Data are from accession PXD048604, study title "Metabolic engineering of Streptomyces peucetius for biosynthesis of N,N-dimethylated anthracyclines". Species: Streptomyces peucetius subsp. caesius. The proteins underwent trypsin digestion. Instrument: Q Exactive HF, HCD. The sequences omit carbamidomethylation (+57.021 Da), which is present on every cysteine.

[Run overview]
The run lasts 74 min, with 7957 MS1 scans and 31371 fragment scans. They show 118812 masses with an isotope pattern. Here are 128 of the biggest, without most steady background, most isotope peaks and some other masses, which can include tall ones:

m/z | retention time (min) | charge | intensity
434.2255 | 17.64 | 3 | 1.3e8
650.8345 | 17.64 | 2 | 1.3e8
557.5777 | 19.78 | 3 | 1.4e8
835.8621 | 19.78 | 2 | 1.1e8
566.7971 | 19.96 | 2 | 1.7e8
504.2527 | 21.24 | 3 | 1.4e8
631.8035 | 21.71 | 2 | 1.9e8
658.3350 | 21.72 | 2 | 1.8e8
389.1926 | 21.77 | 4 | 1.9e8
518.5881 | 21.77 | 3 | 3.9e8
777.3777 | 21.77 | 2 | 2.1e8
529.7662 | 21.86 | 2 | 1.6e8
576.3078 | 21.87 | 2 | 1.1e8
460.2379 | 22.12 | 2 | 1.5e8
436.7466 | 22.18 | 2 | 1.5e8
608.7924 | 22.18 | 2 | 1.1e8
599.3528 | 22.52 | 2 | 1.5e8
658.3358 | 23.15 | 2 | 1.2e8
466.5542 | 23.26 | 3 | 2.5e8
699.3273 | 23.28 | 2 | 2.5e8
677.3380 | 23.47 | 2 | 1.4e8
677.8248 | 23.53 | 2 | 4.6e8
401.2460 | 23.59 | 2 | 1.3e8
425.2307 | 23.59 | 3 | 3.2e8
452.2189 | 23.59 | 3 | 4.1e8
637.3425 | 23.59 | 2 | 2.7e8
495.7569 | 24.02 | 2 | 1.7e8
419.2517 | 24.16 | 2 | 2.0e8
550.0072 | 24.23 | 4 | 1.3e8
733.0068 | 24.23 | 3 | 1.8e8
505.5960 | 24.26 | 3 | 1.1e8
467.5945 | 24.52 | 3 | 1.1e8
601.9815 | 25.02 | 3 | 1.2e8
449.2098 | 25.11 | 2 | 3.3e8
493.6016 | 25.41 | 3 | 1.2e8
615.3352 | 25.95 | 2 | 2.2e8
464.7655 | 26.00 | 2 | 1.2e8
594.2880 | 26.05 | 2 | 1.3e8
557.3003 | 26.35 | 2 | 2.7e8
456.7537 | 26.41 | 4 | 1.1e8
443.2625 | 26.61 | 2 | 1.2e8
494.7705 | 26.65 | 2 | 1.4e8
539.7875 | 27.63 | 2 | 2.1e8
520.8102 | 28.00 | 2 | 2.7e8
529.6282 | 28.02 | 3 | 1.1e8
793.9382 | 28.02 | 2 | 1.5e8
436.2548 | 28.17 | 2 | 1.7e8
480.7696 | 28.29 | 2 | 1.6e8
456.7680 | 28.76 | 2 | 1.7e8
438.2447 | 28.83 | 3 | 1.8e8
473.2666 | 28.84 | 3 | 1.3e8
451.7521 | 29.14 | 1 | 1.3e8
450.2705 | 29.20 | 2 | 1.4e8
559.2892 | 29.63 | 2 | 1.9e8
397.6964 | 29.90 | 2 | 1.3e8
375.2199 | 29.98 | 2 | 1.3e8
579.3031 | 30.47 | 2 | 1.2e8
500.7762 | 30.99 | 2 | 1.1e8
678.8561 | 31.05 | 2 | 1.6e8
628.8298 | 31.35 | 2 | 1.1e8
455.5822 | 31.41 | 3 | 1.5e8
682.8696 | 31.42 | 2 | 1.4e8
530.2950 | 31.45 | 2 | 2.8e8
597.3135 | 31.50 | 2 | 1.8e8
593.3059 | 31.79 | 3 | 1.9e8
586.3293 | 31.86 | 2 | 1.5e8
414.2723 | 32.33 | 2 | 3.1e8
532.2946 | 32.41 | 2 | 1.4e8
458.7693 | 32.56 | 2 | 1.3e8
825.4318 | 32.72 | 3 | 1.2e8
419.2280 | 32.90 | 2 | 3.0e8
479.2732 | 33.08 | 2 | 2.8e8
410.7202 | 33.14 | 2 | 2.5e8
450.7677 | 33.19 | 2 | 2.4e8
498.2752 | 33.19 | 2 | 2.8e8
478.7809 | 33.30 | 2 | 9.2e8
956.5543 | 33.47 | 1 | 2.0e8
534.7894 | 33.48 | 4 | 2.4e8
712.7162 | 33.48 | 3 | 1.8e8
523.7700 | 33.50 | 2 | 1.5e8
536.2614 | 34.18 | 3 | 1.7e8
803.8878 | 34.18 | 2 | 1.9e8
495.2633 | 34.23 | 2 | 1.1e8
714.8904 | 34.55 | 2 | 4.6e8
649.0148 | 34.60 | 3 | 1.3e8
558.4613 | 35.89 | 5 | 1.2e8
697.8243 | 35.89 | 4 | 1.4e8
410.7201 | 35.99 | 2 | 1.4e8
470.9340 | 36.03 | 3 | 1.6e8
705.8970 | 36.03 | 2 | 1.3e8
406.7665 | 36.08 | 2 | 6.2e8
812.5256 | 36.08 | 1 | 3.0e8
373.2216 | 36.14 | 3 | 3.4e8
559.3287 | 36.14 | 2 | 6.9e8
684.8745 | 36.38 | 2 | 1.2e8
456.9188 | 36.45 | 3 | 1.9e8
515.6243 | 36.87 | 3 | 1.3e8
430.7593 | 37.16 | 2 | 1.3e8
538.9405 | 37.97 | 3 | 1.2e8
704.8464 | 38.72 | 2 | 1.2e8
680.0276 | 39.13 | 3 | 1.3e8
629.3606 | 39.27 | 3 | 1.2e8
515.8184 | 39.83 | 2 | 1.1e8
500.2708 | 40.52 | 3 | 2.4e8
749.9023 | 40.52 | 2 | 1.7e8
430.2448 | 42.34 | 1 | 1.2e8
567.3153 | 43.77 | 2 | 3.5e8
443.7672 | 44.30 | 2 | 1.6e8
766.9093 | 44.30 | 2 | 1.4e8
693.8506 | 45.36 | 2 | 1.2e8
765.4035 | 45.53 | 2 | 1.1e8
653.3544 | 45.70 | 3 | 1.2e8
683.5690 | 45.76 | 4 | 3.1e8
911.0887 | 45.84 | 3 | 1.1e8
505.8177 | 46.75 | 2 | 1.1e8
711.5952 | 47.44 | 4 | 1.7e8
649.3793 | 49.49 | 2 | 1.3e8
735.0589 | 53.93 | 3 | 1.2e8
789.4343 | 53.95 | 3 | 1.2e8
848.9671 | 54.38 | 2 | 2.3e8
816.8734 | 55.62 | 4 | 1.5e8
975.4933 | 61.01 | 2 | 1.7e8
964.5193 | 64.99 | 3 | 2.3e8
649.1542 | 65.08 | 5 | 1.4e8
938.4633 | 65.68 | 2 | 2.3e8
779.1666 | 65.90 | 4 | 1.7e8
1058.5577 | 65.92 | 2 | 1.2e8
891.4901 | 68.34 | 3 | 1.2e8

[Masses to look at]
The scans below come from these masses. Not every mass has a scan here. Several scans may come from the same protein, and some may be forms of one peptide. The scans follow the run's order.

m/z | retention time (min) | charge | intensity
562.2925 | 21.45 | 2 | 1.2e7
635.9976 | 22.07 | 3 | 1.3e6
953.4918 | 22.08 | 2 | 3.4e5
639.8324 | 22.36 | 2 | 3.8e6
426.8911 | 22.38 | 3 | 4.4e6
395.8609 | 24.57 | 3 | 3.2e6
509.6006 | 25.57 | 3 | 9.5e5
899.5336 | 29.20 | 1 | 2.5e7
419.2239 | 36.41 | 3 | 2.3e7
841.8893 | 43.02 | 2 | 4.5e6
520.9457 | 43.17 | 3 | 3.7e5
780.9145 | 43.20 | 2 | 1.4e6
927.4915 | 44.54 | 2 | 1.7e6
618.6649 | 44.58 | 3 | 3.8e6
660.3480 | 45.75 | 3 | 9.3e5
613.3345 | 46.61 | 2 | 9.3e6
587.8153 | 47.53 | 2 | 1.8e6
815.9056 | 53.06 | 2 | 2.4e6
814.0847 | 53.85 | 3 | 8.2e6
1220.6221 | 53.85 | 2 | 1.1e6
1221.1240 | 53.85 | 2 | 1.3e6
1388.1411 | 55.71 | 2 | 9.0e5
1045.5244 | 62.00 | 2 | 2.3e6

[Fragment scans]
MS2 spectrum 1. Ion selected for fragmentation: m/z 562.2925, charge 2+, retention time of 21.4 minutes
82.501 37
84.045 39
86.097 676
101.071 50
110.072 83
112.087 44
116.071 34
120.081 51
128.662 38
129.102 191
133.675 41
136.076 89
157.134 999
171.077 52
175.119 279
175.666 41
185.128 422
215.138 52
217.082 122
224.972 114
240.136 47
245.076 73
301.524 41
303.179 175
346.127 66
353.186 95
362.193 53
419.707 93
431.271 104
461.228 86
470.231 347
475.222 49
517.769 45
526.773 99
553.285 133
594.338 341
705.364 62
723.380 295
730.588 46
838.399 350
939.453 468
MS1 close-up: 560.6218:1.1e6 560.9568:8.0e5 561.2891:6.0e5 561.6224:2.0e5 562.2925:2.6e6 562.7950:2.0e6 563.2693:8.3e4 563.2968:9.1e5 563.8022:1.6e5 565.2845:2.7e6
Plausible peptides:
1. ALTDEYKQR (confident, 99%)
Protein: Protein translocase subunit SecA (secA, A0ABY6I8V9)
Labelled peaks: 175.119 is y1; 303.179 is y2; 431.271 is y3; 594.338 is y4; 723.380 is y5; 362.193 is y5²⁺; 838.399 is y6; 419.707 is y6²⁺; 939.453 is y7; 470.231 is y7²⁺; 526.773 is y8²⁺; 185.128 is b2; 705.364 is y5-H2O; 353.186 is y5-H2O²⁺; 461.228 is y7-H2O²⁺; 517.769 is y8-H2O²⁺; 157.134 is a2; 553.285 is prec-H2O²⁺; 215.138 is LT internal; 217.082 is TD internal; 245.076 is DE internal; 346.127 is TDE internal; 84.045 is E-H2O immonium; 86.097 is L/I immonium; 101.071 is Q immonium; 112.087 is R-NH3 immonium; 136.076 is Y immonium

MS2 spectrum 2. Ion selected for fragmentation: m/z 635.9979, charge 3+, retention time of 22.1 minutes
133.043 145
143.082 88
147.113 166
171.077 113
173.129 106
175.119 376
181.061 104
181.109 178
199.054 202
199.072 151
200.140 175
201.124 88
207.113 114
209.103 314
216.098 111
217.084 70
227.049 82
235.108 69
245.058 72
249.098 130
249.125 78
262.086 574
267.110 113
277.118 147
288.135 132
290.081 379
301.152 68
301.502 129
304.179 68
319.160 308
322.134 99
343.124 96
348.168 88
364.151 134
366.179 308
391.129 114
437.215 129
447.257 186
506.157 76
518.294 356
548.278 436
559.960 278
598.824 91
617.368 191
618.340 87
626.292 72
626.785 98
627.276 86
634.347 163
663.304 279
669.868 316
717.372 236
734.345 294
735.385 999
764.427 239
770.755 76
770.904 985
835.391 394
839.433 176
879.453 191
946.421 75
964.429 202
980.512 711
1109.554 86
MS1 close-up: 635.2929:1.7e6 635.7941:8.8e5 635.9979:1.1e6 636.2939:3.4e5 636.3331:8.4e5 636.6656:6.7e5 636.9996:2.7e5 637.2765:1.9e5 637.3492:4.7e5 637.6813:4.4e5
Plausible peptides:
1. VEHAMAAAQPVREQAAAR (fairly confident, 90%)
Labelled peaks: 175.119 is y1; 598.824 is y11²⁺; 634.347 is y12²⁺; 669.868 is y13²⁺; 735.385 is y14²⁺; 770.904 is y15²⁺; 839.433 is y16²⁺; 559.960 is y16³⁺; 366.179 is b3; 437.215 is b4; 348.168 is b3-H2O; 201.124 is a2

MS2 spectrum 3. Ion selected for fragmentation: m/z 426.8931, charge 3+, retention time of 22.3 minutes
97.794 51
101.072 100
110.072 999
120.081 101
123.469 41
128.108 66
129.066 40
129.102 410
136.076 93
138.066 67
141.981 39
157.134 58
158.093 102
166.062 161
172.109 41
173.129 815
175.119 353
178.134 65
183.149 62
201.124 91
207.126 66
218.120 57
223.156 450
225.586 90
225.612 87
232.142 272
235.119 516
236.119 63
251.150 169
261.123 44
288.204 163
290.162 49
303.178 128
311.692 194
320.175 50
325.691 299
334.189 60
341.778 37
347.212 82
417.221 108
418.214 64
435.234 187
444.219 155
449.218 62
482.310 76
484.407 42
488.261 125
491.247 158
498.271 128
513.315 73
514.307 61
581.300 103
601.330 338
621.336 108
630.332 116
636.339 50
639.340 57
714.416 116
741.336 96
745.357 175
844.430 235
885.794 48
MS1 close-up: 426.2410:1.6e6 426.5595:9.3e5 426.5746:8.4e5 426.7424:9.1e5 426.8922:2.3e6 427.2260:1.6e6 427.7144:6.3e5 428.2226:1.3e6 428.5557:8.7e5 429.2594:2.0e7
Plausible peptides:
1. TVPHVDAAANAGR (confident, 99%)
Protein: Homoserine kinase (thrB, A0ABY6IBM9)
Labelled peaks: 175.119 is y1; 232.142 is y2; 303.178 is y3; 417.221 is y4; 488.261 is y5; 630.332 is y7; 745.357 is y8; 844.430 is y9; 491.247 is y10²⁺; 201.124 is b2; 435.234 is b4; 218.120 is b4²⁺; 158.093 is y1-NH3; 236.119 is y5-NH3²⁺; 173.129 is a2; 101.072 is AG-CO internal; 129.066 is AG internal; 207.126 is PH-CO internal; 235.119 is PH internal; 334.189 is VPH internal; 110.072 is H immonium

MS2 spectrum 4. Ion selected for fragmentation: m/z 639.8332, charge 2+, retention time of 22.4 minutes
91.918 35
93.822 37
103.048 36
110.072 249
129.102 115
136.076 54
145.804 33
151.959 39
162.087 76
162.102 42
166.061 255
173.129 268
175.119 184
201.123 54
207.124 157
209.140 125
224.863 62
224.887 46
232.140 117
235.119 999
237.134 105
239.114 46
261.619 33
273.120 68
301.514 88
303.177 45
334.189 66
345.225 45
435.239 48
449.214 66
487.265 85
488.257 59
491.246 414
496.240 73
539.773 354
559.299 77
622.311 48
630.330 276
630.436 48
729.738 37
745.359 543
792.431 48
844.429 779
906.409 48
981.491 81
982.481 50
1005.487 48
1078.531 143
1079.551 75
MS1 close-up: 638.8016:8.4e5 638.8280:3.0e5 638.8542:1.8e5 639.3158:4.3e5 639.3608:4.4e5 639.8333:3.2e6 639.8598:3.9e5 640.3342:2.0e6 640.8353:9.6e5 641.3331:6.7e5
The same neutral mass as scan 3, at another charge and at about the same time. Recurring here: scan 3's y1, y2, y3, y5, y7, y8, y9 and y10²⁺.
Plausible peptides:
1. TVPHVDAAANAGR (confident, 99%)
Protein: Homoserine kinase (thrB, A0ABY6IBM9)
Labelled peaks: 175.119 is y1; 232.140 is y2; 303.177 is y3; 488.257 is y5; 559.299 is y6; 630.330 is y7; 745.359 is y8; 844.429 is y9; 981.491 is y10; 491.246 is y10²⁺; 1078.531 is y11; 539.773 is y11²⁺; 201.123 is b2; 435.239 is b4; 173.129 is a2; 207.124 is PH-CO internal; 209.140 is HV-CO internal; 235.119 is PH internal; 237.134 is HV internal; 334.189 is VPH internal; 449.214 is PHVD internal; 110.072 is H immonium

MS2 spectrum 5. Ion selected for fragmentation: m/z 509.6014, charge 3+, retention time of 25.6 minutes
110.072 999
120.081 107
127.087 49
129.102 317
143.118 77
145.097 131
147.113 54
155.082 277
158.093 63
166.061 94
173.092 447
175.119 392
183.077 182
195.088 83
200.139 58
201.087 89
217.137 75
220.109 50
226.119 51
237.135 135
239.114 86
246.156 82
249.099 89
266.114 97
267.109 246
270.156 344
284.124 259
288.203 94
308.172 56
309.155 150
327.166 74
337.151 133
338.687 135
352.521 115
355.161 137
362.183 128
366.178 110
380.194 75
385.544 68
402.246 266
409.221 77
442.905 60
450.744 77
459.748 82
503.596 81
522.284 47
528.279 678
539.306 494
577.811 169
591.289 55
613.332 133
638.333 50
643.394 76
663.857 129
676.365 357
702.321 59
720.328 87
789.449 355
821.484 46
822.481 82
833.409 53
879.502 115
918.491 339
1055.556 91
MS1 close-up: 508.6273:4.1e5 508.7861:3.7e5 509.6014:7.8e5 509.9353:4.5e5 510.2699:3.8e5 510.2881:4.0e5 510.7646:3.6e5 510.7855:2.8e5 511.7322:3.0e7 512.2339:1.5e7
Plausible peptides:
1. EATAVHELHHNLR (confident, 99%)
Labelled peaks: 175.119 is y1; 288.203 is y2; 402.246 is y3; 539.306 is y4; 270.156 is y4²⁺; 676.365 is y5; 338.687 is y5²⁺; 789.449 is y6; 918.491 is y7; 459.748 is y7²⁺; 1055.556 is y8; 528.279 is y8²⁺; 577.811 is y9²⁺; 613.332 is y10²⁺; 409.221 is y10³⁺; 663.857 is y11²⁺; 442.905 is y11³⁺; 201.087 is b2; 158.093 is y1-NH3; 522.284 is y4-NH3; 450.744 is y7-H2O²⁺; 183.077 is b2-H2O; 284.124 is b3-H2O; 355.161 is b4-H2O; 591.289 is b6-H2O; 720.328 is b7-H2O; 833.409 is b8-H2O; 173.092 is a2; 503.596 is prec-H2O³⁺; 237.135 is VH internal; 239.114 is HE-CO internal; 249.099 is HE-H2O internal; 267.109 is HE internal; 308.172 is AVH internal; 362.183 is HEL-H2O internal; 366.178 is VHE internal; 380.194 is HEL internal; 110.072 is H immonium

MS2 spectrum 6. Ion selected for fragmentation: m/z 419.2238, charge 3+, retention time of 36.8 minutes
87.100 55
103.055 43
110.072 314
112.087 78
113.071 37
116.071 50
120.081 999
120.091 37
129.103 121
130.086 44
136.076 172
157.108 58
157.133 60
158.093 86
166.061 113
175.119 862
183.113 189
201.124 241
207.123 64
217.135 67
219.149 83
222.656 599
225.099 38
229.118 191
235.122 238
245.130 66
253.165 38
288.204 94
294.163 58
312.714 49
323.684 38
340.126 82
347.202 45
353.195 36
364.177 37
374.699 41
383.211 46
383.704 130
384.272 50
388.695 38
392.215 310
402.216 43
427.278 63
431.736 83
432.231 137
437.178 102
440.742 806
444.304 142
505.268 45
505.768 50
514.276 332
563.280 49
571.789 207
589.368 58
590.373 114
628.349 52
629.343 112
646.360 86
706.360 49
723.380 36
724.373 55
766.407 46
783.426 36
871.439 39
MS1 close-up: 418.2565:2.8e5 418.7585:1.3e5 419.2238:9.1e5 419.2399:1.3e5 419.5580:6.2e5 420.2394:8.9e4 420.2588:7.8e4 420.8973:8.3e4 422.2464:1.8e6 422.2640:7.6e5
Plausible peptides: no confident match

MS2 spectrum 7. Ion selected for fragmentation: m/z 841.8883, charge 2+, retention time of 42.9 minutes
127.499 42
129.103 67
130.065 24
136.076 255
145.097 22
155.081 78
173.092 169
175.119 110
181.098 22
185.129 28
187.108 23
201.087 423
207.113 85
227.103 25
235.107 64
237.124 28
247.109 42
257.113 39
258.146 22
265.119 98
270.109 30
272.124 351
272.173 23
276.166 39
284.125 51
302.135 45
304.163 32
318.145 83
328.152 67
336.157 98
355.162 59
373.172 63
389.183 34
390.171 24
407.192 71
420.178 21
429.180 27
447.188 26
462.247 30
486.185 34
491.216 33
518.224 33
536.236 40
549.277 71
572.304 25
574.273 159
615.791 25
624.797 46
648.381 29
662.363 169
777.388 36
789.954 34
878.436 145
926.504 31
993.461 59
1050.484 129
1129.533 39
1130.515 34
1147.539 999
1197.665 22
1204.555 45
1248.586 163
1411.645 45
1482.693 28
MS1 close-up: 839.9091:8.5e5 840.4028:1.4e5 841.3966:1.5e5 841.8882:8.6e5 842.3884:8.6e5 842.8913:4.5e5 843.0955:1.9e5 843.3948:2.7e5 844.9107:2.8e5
Plausible peptides:
1. AEAYTPGDTDLSWTR (confident, 99%)
Protein: Glucose-6-phosphate dehydrogenase assembly protein OpcA (opcA, A0ABY6I6A0)
Labelled peaks: 175.119 is y1; 276.166 is y2; 462.247 is y3; 549.277 is y4; 662.363 is y5; 777.388 is y6; 878.436 is y7; 993.461 is y8; 1050.484 is y9; 1147.539 is y10; 574.273 is y10²⁺; 1248.586 is y11; 624.797 is y11²⁺; 1411.645 is y12; 1482.693 is y13; 201.087 is b2; 272.124 is b3; 536.236 is b5; 1129.533 is y10-H2O; 1130.515 is y10-NH3; 615.791 is y11-H2O²⁺; 518.224 is b5-H2O; 173.092 is a2; 155.081 is PG internal; 207.113 is AY-CO internal; 235.107 is AY internal; 237.124 is YT-CO internal; 247.109 is YT-H2O internal; 265.119 is YT internal; 270.109 is PGD internal; 318.145 is AYT-H2O internal; 336.157 is AYT internal; 486.185 is PGDTD internal; 136.076 is Y immonium

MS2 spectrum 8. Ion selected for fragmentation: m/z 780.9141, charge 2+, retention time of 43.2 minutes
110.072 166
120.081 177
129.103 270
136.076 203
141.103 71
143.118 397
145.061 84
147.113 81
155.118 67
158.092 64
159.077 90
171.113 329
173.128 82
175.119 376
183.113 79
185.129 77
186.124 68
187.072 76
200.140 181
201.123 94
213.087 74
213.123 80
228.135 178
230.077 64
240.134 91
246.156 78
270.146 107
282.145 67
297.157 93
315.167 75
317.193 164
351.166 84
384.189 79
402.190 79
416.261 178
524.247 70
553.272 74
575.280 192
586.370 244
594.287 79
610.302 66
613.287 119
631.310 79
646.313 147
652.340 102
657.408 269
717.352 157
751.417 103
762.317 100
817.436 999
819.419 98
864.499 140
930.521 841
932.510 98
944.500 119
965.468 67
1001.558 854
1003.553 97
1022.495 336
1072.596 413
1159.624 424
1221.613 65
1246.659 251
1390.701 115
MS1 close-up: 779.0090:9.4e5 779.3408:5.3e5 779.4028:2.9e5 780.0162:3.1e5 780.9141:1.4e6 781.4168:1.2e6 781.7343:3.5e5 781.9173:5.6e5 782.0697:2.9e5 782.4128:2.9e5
Plausible peptides:
1. GLGSSSAAICAGIVAAR (confident, 99%)
Protein: Homoserine kinase (thrB, A0ABY6IBM9)
Labelled peaks: 175.119 is y1; 246.156 is y2; 317.193 is y3; 416.261 is y4; 586.370 is y6; 657.408 is y7; 817.436 is y8; 930.521 is y9; 1001.558 is y10; 1072.596 is y11; 1159.624 is y12; 1246.659 is y13; 1390.701 is y15; 171.113 is b2; 228.135 is b3; 315.167 is b4; 631.310 is b8; 158.092 is y1-NH3; 297.157 is b4-H2O; 384.189 is b5-H2O; 143.118 is a2; 200.140 is a3; 145.061 is GS internal; 159.077 is SA internal; 185.129 is AI internal

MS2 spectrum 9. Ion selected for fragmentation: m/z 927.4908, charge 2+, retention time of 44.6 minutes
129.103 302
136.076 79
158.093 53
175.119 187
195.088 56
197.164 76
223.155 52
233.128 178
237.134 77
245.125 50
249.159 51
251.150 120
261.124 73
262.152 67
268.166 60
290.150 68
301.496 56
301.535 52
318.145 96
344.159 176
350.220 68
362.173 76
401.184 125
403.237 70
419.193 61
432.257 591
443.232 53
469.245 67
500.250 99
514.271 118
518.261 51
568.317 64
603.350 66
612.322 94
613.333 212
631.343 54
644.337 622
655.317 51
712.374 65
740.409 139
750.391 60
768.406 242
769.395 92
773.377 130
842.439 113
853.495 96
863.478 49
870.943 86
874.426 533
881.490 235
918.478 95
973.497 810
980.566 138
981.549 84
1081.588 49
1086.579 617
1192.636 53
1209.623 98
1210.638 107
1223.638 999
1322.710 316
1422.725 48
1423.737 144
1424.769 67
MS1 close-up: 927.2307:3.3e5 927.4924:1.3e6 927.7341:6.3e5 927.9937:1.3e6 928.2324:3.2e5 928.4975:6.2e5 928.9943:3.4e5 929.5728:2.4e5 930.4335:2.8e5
Plausible peptides:
1. LGPYTVHLVTEPDAVSR (confident, 99%)
Labelled peaks: 175.119 is y1; 262.152 is y2; 432.257 is y4; 644.337 is y6; 773.377 is y7; 874.426 is y8; 973.497 is y9; 1086.579 is y10; 1223.638 is y11; 612.322 is y11²⁺; 1322.710 is y12; 1423.737 is y13; 712.374 is y13²⁺; 842.439 is y15²⁺; 870.943 is y16²⁺; 268.166 is b3; 631.343 is b6; 768.406 is b7; 881.490 is b8; 980.566 is b9; 1210.638 is b11; 1422.725 is b13; 158.093 is y1-NH3; 245.125 is y2-NH3; 514.271 is b5-H2O; 613.333 is b6-H2O; 750.391 is b7-H2O; 863.478 is b8-H2O; 1192.636 is b11-H2O; 603.350 is a6; 740.409 is a7; 853.495 is a8; 918.478 is prec-H2O²⁺; 223.155 is HL-CO internal; 233.128 is PY-CO internal; 237.134 is VH internal; 251.150 is HL internal; 261.124 is PY internal; 318.145 is GPY internal; 344.159 is PYT-H2O internal; 350.220 is VHL internal; 362.173 is PYT internal; 419.193 is GPYT internal; 136.076 is Y immonium

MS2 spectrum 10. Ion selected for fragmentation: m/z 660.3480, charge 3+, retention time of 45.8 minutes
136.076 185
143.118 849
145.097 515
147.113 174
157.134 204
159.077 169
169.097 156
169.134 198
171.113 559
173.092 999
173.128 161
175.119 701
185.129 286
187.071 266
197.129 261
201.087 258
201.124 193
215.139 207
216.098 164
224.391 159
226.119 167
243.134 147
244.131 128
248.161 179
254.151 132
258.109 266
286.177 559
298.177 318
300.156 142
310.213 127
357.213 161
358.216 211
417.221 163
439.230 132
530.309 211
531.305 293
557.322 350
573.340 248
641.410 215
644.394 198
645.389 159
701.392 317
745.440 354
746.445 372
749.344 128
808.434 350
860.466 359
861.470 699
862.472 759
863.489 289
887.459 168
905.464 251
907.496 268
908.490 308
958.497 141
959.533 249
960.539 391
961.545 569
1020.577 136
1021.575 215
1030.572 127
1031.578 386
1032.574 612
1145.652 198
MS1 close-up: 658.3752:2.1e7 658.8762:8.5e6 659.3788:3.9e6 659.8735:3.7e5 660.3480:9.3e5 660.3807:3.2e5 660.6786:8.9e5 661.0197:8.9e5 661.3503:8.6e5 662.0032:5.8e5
Plausible peptides:
1. VADSGLHIDIAGEGASTLPR (fairly confident, 90%)
Protein: Homoserine kinase (thrB, A0ABY6IBM9)
Labelled peaks: 175.119 is y1; 573.340 is y5; 701.392 is y7; 887.459 is y9; 958.497 is y10; 171.113 is b2; 143.118 is a2

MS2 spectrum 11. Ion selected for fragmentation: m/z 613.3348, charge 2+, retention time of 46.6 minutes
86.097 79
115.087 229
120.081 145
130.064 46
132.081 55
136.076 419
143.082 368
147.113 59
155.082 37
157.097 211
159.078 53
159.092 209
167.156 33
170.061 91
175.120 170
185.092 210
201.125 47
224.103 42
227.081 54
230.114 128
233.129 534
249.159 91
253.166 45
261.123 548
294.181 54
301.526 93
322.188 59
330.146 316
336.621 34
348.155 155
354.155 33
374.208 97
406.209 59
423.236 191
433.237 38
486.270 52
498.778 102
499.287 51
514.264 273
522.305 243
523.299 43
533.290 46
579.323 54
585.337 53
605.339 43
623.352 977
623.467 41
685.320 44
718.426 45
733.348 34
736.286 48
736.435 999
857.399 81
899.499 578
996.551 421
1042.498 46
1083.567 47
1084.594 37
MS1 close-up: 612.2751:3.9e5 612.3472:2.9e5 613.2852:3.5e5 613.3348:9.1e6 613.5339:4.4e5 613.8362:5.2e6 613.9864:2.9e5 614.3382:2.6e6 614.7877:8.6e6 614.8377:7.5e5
Plausible peptides:
1. AASPYITVTFR (confident, 99%)
Labelled peaks: 175.120 is y1; 322.188 is y2; 423.236 is y3; 522.305 is y4; 623.352 is y5; 736.435 is y6; 899.499 is y7; 996.551 is y8; 498.778 is y8²⁺; 143.082 is b2; 230.114 is b3; 406.209 is y3-NH3; 605.339 is y5-H2O; 718.426 is y6-H2O; 533.290 is y9-H2O²⁺; 115.087 is a2; 157.097 is SP-CO internal; 159.078 is AS internal; 185.092 is SP internal; 201.125 is TV internal; 233.129 is PY-CO internal; 261.123 is PY internal; 330.146 is SPY-H2O internal; 348.155 is SPY internal; 374.208 is PYI internal; 86.097 is L/I immonium; 120.081 is F immonium; 136.076 is Y immonium

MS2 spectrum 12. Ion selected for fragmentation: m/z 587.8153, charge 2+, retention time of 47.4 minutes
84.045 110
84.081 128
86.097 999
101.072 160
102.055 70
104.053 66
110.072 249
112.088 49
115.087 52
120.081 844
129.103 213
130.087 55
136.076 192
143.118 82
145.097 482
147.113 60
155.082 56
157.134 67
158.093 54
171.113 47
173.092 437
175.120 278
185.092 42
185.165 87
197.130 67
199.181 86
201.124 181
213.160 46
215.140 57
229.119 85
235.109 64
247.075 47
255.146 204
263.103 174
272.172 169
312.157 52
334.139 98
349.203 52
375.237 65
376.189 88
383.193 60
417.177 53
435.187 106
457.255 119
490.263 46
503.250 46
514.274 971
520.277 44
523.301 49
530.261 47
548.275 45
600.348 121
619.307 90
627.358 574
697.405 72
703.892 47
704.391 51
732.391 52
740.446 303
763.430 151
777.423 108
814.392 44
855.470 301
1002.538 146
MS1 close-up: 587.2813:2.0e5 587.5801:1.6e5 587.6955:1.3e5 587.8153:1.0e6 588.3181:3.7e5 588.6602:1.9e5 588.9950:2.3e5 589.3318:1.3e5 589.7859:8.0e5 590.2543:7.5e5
Plausible peptides:
1. TAFDLLGGQPR (confident, 99%)
Protein: Homoserine kinase (thrB, A0ABY6IBM9)
Labelled peaks: 175.120 is y1; 272.172 is y2; 457.255 is y4; 514.274 is y5; 627.358 is y6; 740.446 is y7; 855.470 is y8; 1002.538 is y9; 173.092 is b2; 435.187 is b4; 548.275 is b5; 158.093 is y1-NH3; 255.146 is y2-NH3; 155.082 is b2-H2O; 417.177 is b4-H2O; 530.261 is b5-H2O; 145.097 is a2; 520.277 is a5; 143.118 is LG-CO internal; 171.113 is LG internal; 201.124 is DL-CO internal; 229.119 is DL internal; 235.109 is FD-CO internal; 263.103 is FD internal; 334.139 is AFD internal; 376.189 is FDL internal; 84.045 is Q-NH3 immonium; 86.097 is L/I immonium; 101.072 is Q immonium; 112.088 is R-NH3 immonium; 120.081 is F immonium

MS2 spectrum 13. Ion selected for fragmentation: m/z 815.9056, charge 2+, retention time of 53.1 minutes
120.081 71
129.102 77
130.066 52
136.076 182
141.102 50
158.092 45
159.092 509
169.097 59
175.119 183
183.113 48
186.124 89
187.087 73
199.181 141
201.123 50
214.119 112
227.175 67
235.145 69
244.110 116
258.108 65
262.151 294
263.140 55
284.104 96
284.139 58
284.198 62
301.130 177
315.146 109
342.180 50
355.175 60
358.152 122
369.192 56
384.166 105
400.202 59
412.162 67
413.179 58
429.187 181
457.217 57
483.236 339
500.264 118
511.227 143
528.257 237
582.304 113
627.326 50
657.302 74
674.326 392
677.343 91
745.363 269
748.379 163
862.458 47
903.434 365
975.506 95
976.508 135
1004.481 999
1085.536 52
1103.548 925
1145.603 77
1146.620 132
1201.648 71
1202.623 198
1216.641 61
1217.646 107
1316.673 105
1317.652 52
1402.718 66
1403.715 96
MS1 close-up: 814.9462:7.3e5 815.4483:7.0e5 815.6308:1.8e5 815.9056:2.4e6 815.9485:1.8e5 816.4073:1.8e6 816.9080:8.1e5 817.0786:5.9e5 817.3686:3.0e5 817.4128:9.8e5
Plausible peptides:
1. AGWNVVTSAAPWESR (confident, 99%)
Labelled peaks: 175.119 is y1; 262.151 is y2; 674.326 is y5; 745.363 is y6; 903.434 is y8; 1004.481 is y9; 1103.548 is y10; 1202.623 is y11; 1316.673 is y12; 315.146 is b3; 429.187 is b4; 528.257 is b5; 627.326 is b6; 158.092 is y1-NH3; 657.302 is y5-NH3; 1085.536 is y10-H2O; 412.162 is b4-NH3; 511.227 is b5-NH3; 500.264 is a5; 141.102 is AP-CO internal; 169.097 is AP internal; 183.113 is VT-H2O internal; 186.124 is NV-CO internal; 201.123 is VT internal; 214.119 is NV internal; 244.110 is GW internal; 284.139 is PW internal; 301.130 is WN internal; 355.175 is APW internal; 358.152 is GWN internal; 457.217 is GWNV internal; 159.092 is W immonium
Probably mixed in: ILGEAGLNIAGMQVSR (2+, m/z 814.95): 227.175 is b2; 284.198 is b3; 677.343 is y6; 748.379 is y7; 975.506 is y9; 1216.641 is y12; 1402.718 is y14

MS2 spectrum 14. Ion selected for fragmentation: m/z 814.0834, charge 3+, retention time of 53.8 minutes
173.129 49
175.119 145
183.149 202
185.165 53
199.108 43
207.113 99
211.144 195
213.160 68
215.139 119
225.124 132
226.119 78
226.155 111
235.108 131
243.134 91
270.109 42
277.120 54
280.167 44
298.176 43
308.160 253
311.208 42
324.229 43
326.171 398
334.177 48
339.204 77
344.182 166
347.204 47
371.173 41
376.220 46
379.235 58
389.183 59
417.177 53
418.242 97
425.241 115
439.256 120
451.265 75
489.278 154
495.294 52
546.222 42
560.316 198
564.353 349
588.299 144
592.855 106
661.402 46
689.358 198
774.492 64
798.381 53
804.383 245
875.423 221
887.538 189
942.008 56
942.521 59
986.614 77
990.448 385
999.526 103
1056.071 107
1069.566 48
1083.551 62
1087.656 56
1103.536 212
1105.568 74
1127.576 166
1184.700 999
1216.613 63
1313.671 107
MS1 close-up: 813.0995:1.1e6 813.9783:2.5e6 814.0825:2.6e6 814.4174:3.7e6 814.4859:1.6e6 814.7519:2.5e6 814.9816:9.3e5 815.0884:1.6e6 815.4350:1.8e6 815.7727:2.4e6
Plausible peptides:
1. EGTFEPKPGALPLLDADEAAATAR (confident, 99%)
Labelled peaks: 175.119 is y1; 347.204 is y3; 418.242 is y4; 489.278 is y5; 560.316 is y6; 689.358 is y7; 804.383 is y8; 875.423 is y9; 990.448 is y10; 1103.536 is y11; 1216.613 is y12; 1313.671 is y13; 1127.576 is b11; 270.109 is b3-H2O; 417.177 is b4-H2O; 546.222 is b5-H2O; 226.119 is PGA internal; 324.229 is LPL internal; 339.204 is PGAL internal; 439.256 is PLLD internal; 451.265 is PKPGA internal; 564.353 is PKPGAL internal

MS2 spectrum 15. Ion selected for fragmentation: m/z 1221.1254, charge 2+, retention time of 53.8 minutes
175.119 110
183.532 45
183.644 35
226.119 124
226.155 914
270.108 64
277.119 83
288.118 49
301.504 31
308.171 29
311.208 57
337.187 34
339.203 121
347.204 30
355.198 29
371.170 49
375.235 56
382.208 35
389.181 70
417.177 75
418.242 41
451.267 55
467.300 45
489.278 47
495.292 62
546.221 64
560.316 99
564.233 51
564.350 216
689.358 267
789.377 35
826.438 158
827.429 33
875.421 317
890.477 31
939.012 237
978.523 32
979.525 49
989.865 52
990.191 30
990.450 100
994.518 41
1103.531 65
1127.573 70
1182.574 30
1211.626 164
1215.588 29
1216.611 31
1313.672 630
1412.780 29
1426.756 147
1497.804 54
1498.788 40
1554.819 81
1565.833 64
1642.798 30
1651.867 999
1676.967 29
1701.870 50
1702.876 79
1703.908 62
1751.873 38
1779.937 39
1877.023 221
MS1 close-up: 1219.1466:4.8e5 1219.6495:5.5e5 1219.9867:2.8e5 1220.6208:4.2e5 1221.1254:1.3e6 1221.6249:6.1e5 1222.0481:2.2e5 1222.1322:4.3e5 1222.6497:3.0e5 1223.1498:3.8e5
Plausible peptides:
1. EGTFEPKPGALPLLDADEAAATAR picked at isotope +1 (confident, 99%)
Labelled peaks: 175.119 is y1; 347.204 is y3; 418.242 is y4; 489.278 is y5; 560.316 is y6; 689.358 is y7; 875.421 is y9; 990.450 is y10; 1103.531 is y11; 1216.611 is y12; 1313.672 is y13; 1426.756 is y14; 1497.804 is y15; 1554.819 is y16; 1651.867 is y17; 826.438 is y17²⁺; 890.477 is y18²⁺; 1877.023 is y19; 939.012 is y19²⁺; 288.118 is b3; 564.233 is b5; 789.377 is b7; 1127.573 is b11; 1565.833 is b15; 1751.873 is b17; 994.518 is y20-H2O²⁺; 270.108 is b3-H2O; 417.177 is b4-H2O; 546.221 is b5-H2O; 1211.626 is prec-H2O²⁺; 226.119 is PGA internal; 226.155 is PK internal; 277.119 is FE internal; 337.187 is EPK-H2O internal; 339.203 is PGAL internal; 355.198 is EPK internal; 451.267 is PKPGA internal; 564.350 is PKPGAL internal

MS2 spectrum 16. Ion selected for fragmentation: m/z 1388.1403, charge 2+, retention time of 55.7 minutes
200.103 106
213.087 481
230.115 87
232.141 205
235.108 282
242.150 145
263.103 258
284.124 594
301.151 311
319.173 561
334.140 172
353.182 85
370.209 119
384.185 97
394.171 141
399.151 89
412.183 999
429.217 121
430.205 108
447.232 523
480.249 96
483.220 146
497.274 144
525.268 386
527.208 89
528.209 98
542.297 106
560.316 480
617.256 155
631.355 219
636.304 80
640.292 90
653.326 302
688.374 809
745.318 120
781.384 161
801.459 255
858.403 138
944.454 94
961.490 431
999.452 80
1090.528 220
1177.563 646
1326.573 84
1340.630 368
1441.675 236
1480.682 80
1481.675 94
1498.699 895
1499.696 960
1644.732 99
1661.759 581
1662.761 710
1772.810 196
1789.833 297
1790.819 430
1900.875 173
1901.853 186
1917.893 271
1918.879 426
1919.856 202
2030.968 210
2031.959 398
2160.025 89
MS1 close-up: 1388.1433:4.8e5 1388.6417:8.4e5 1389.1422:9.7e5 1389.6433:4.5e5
Plausible peptides:
1. DFAPDAQLQQYGTYSECLGALQSGR (confident, 99%)
Labelled peaks: 232.141 is y2; 319.173 is y3; 447.232 is y4; 560.316 is y5; 631.355 is y6; 688.374 is y7; 801.459 is y8; 961.490 is y9; 1090.528 is y10; 1177.563 is y11; 1340.630 is y12; 1441.675 is y13; 1498.699 is y14; 1661.759 is y15; 1789.833 is y16; 1917.893 is y17; 2030.968 is y18; 263.103 is b2; 334.140 is b3; 617.256 is b6; 745.318 is b7; 858.403 is b8; 429.217 is y4-H2O; 430.205 is y4-NH3; 944.454 is y9-NH3; 1480.682 is y14-H2O; 1481.675 is y14-NH3; 1644.732 is y15-NH3; 1772.810 is y16-NH3; 528.209 is b5-H2O; 235.108 is a2; 200.103 is AQ internal; 213.087 is PD internal; 242.150 is QL internal; 284.124 is APD internal; 370.209 is QLQ internal; 412.183 is PDAQ internal; 525.268 is PDAQL internal; 653.326 is PDAQLQ internal; 1499.696 is y14 iso1; 1662.761 is y15 iso1; 2031.959 is y18 iso1

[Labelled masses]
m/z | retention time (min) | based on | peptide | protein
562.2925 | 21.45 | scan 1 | ALTDEYKQR | secA
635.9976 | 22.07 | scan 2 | VEHAMAAAQPVREQAAAR | -
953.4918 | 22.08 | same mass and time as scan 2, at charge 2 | VEHAMAAAQPVREQAAAR | -
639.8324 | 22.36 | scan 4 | TVPHVDAAANAGR | thrB
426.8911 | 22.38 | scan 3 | TVPHVDAAANAGR | thrB
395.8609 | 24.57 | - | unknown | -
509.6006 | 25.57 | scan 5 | EATAVHELHHNLR | -
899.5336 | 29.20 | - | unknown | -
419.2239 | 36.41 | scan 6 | unknown | -
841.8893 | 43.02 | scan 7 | AEAYTPGDTDLSWTR | opcA
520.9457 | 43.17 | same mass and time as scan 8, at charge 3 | GLGSSSAAICAGIVAAR | thrB
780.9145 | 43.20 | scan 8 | GLGSSSAAICAGIVAAR | thrB
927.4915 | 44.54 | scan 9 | LGPYTVHLVTEPDAVSR | -
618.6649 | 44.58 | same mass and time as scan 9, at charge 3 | LGPYTVHLVTEPDAVSR | -
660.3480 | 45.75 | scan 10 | VADSGLHIDIAGEGASTLPR | thrB
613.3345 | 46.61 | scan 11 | AASPYITVTFR | -
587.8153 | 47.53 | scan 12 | TAFDLLGGQPR | thrB
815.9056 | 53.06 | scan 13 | AGWNVVTSAAPWESR | -
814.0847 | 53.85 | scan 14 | EGTFEPKPGALPLLDADEAAATAR | -
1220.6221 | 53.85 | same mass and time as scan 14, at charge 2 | EGTFEPKPGALPLLDADEAAATAR | -
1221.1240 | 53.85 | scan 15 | EGTFEPKPGALPLLDADEAAATAR picked at isotope +1 | -
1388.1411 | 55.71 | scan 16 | DFAPDAQLQQYGTYSECLGALQSGR | -
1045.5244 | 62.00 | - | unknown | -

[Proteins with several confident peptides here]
- Scans 3, 4, 8, 10 and 12: 4 peptides of Homoserine kinase (thrB, A0ABY6IBM9). These scans cover residues 43-62, 74-84, 99-115 and 196-208 of its 305 residues.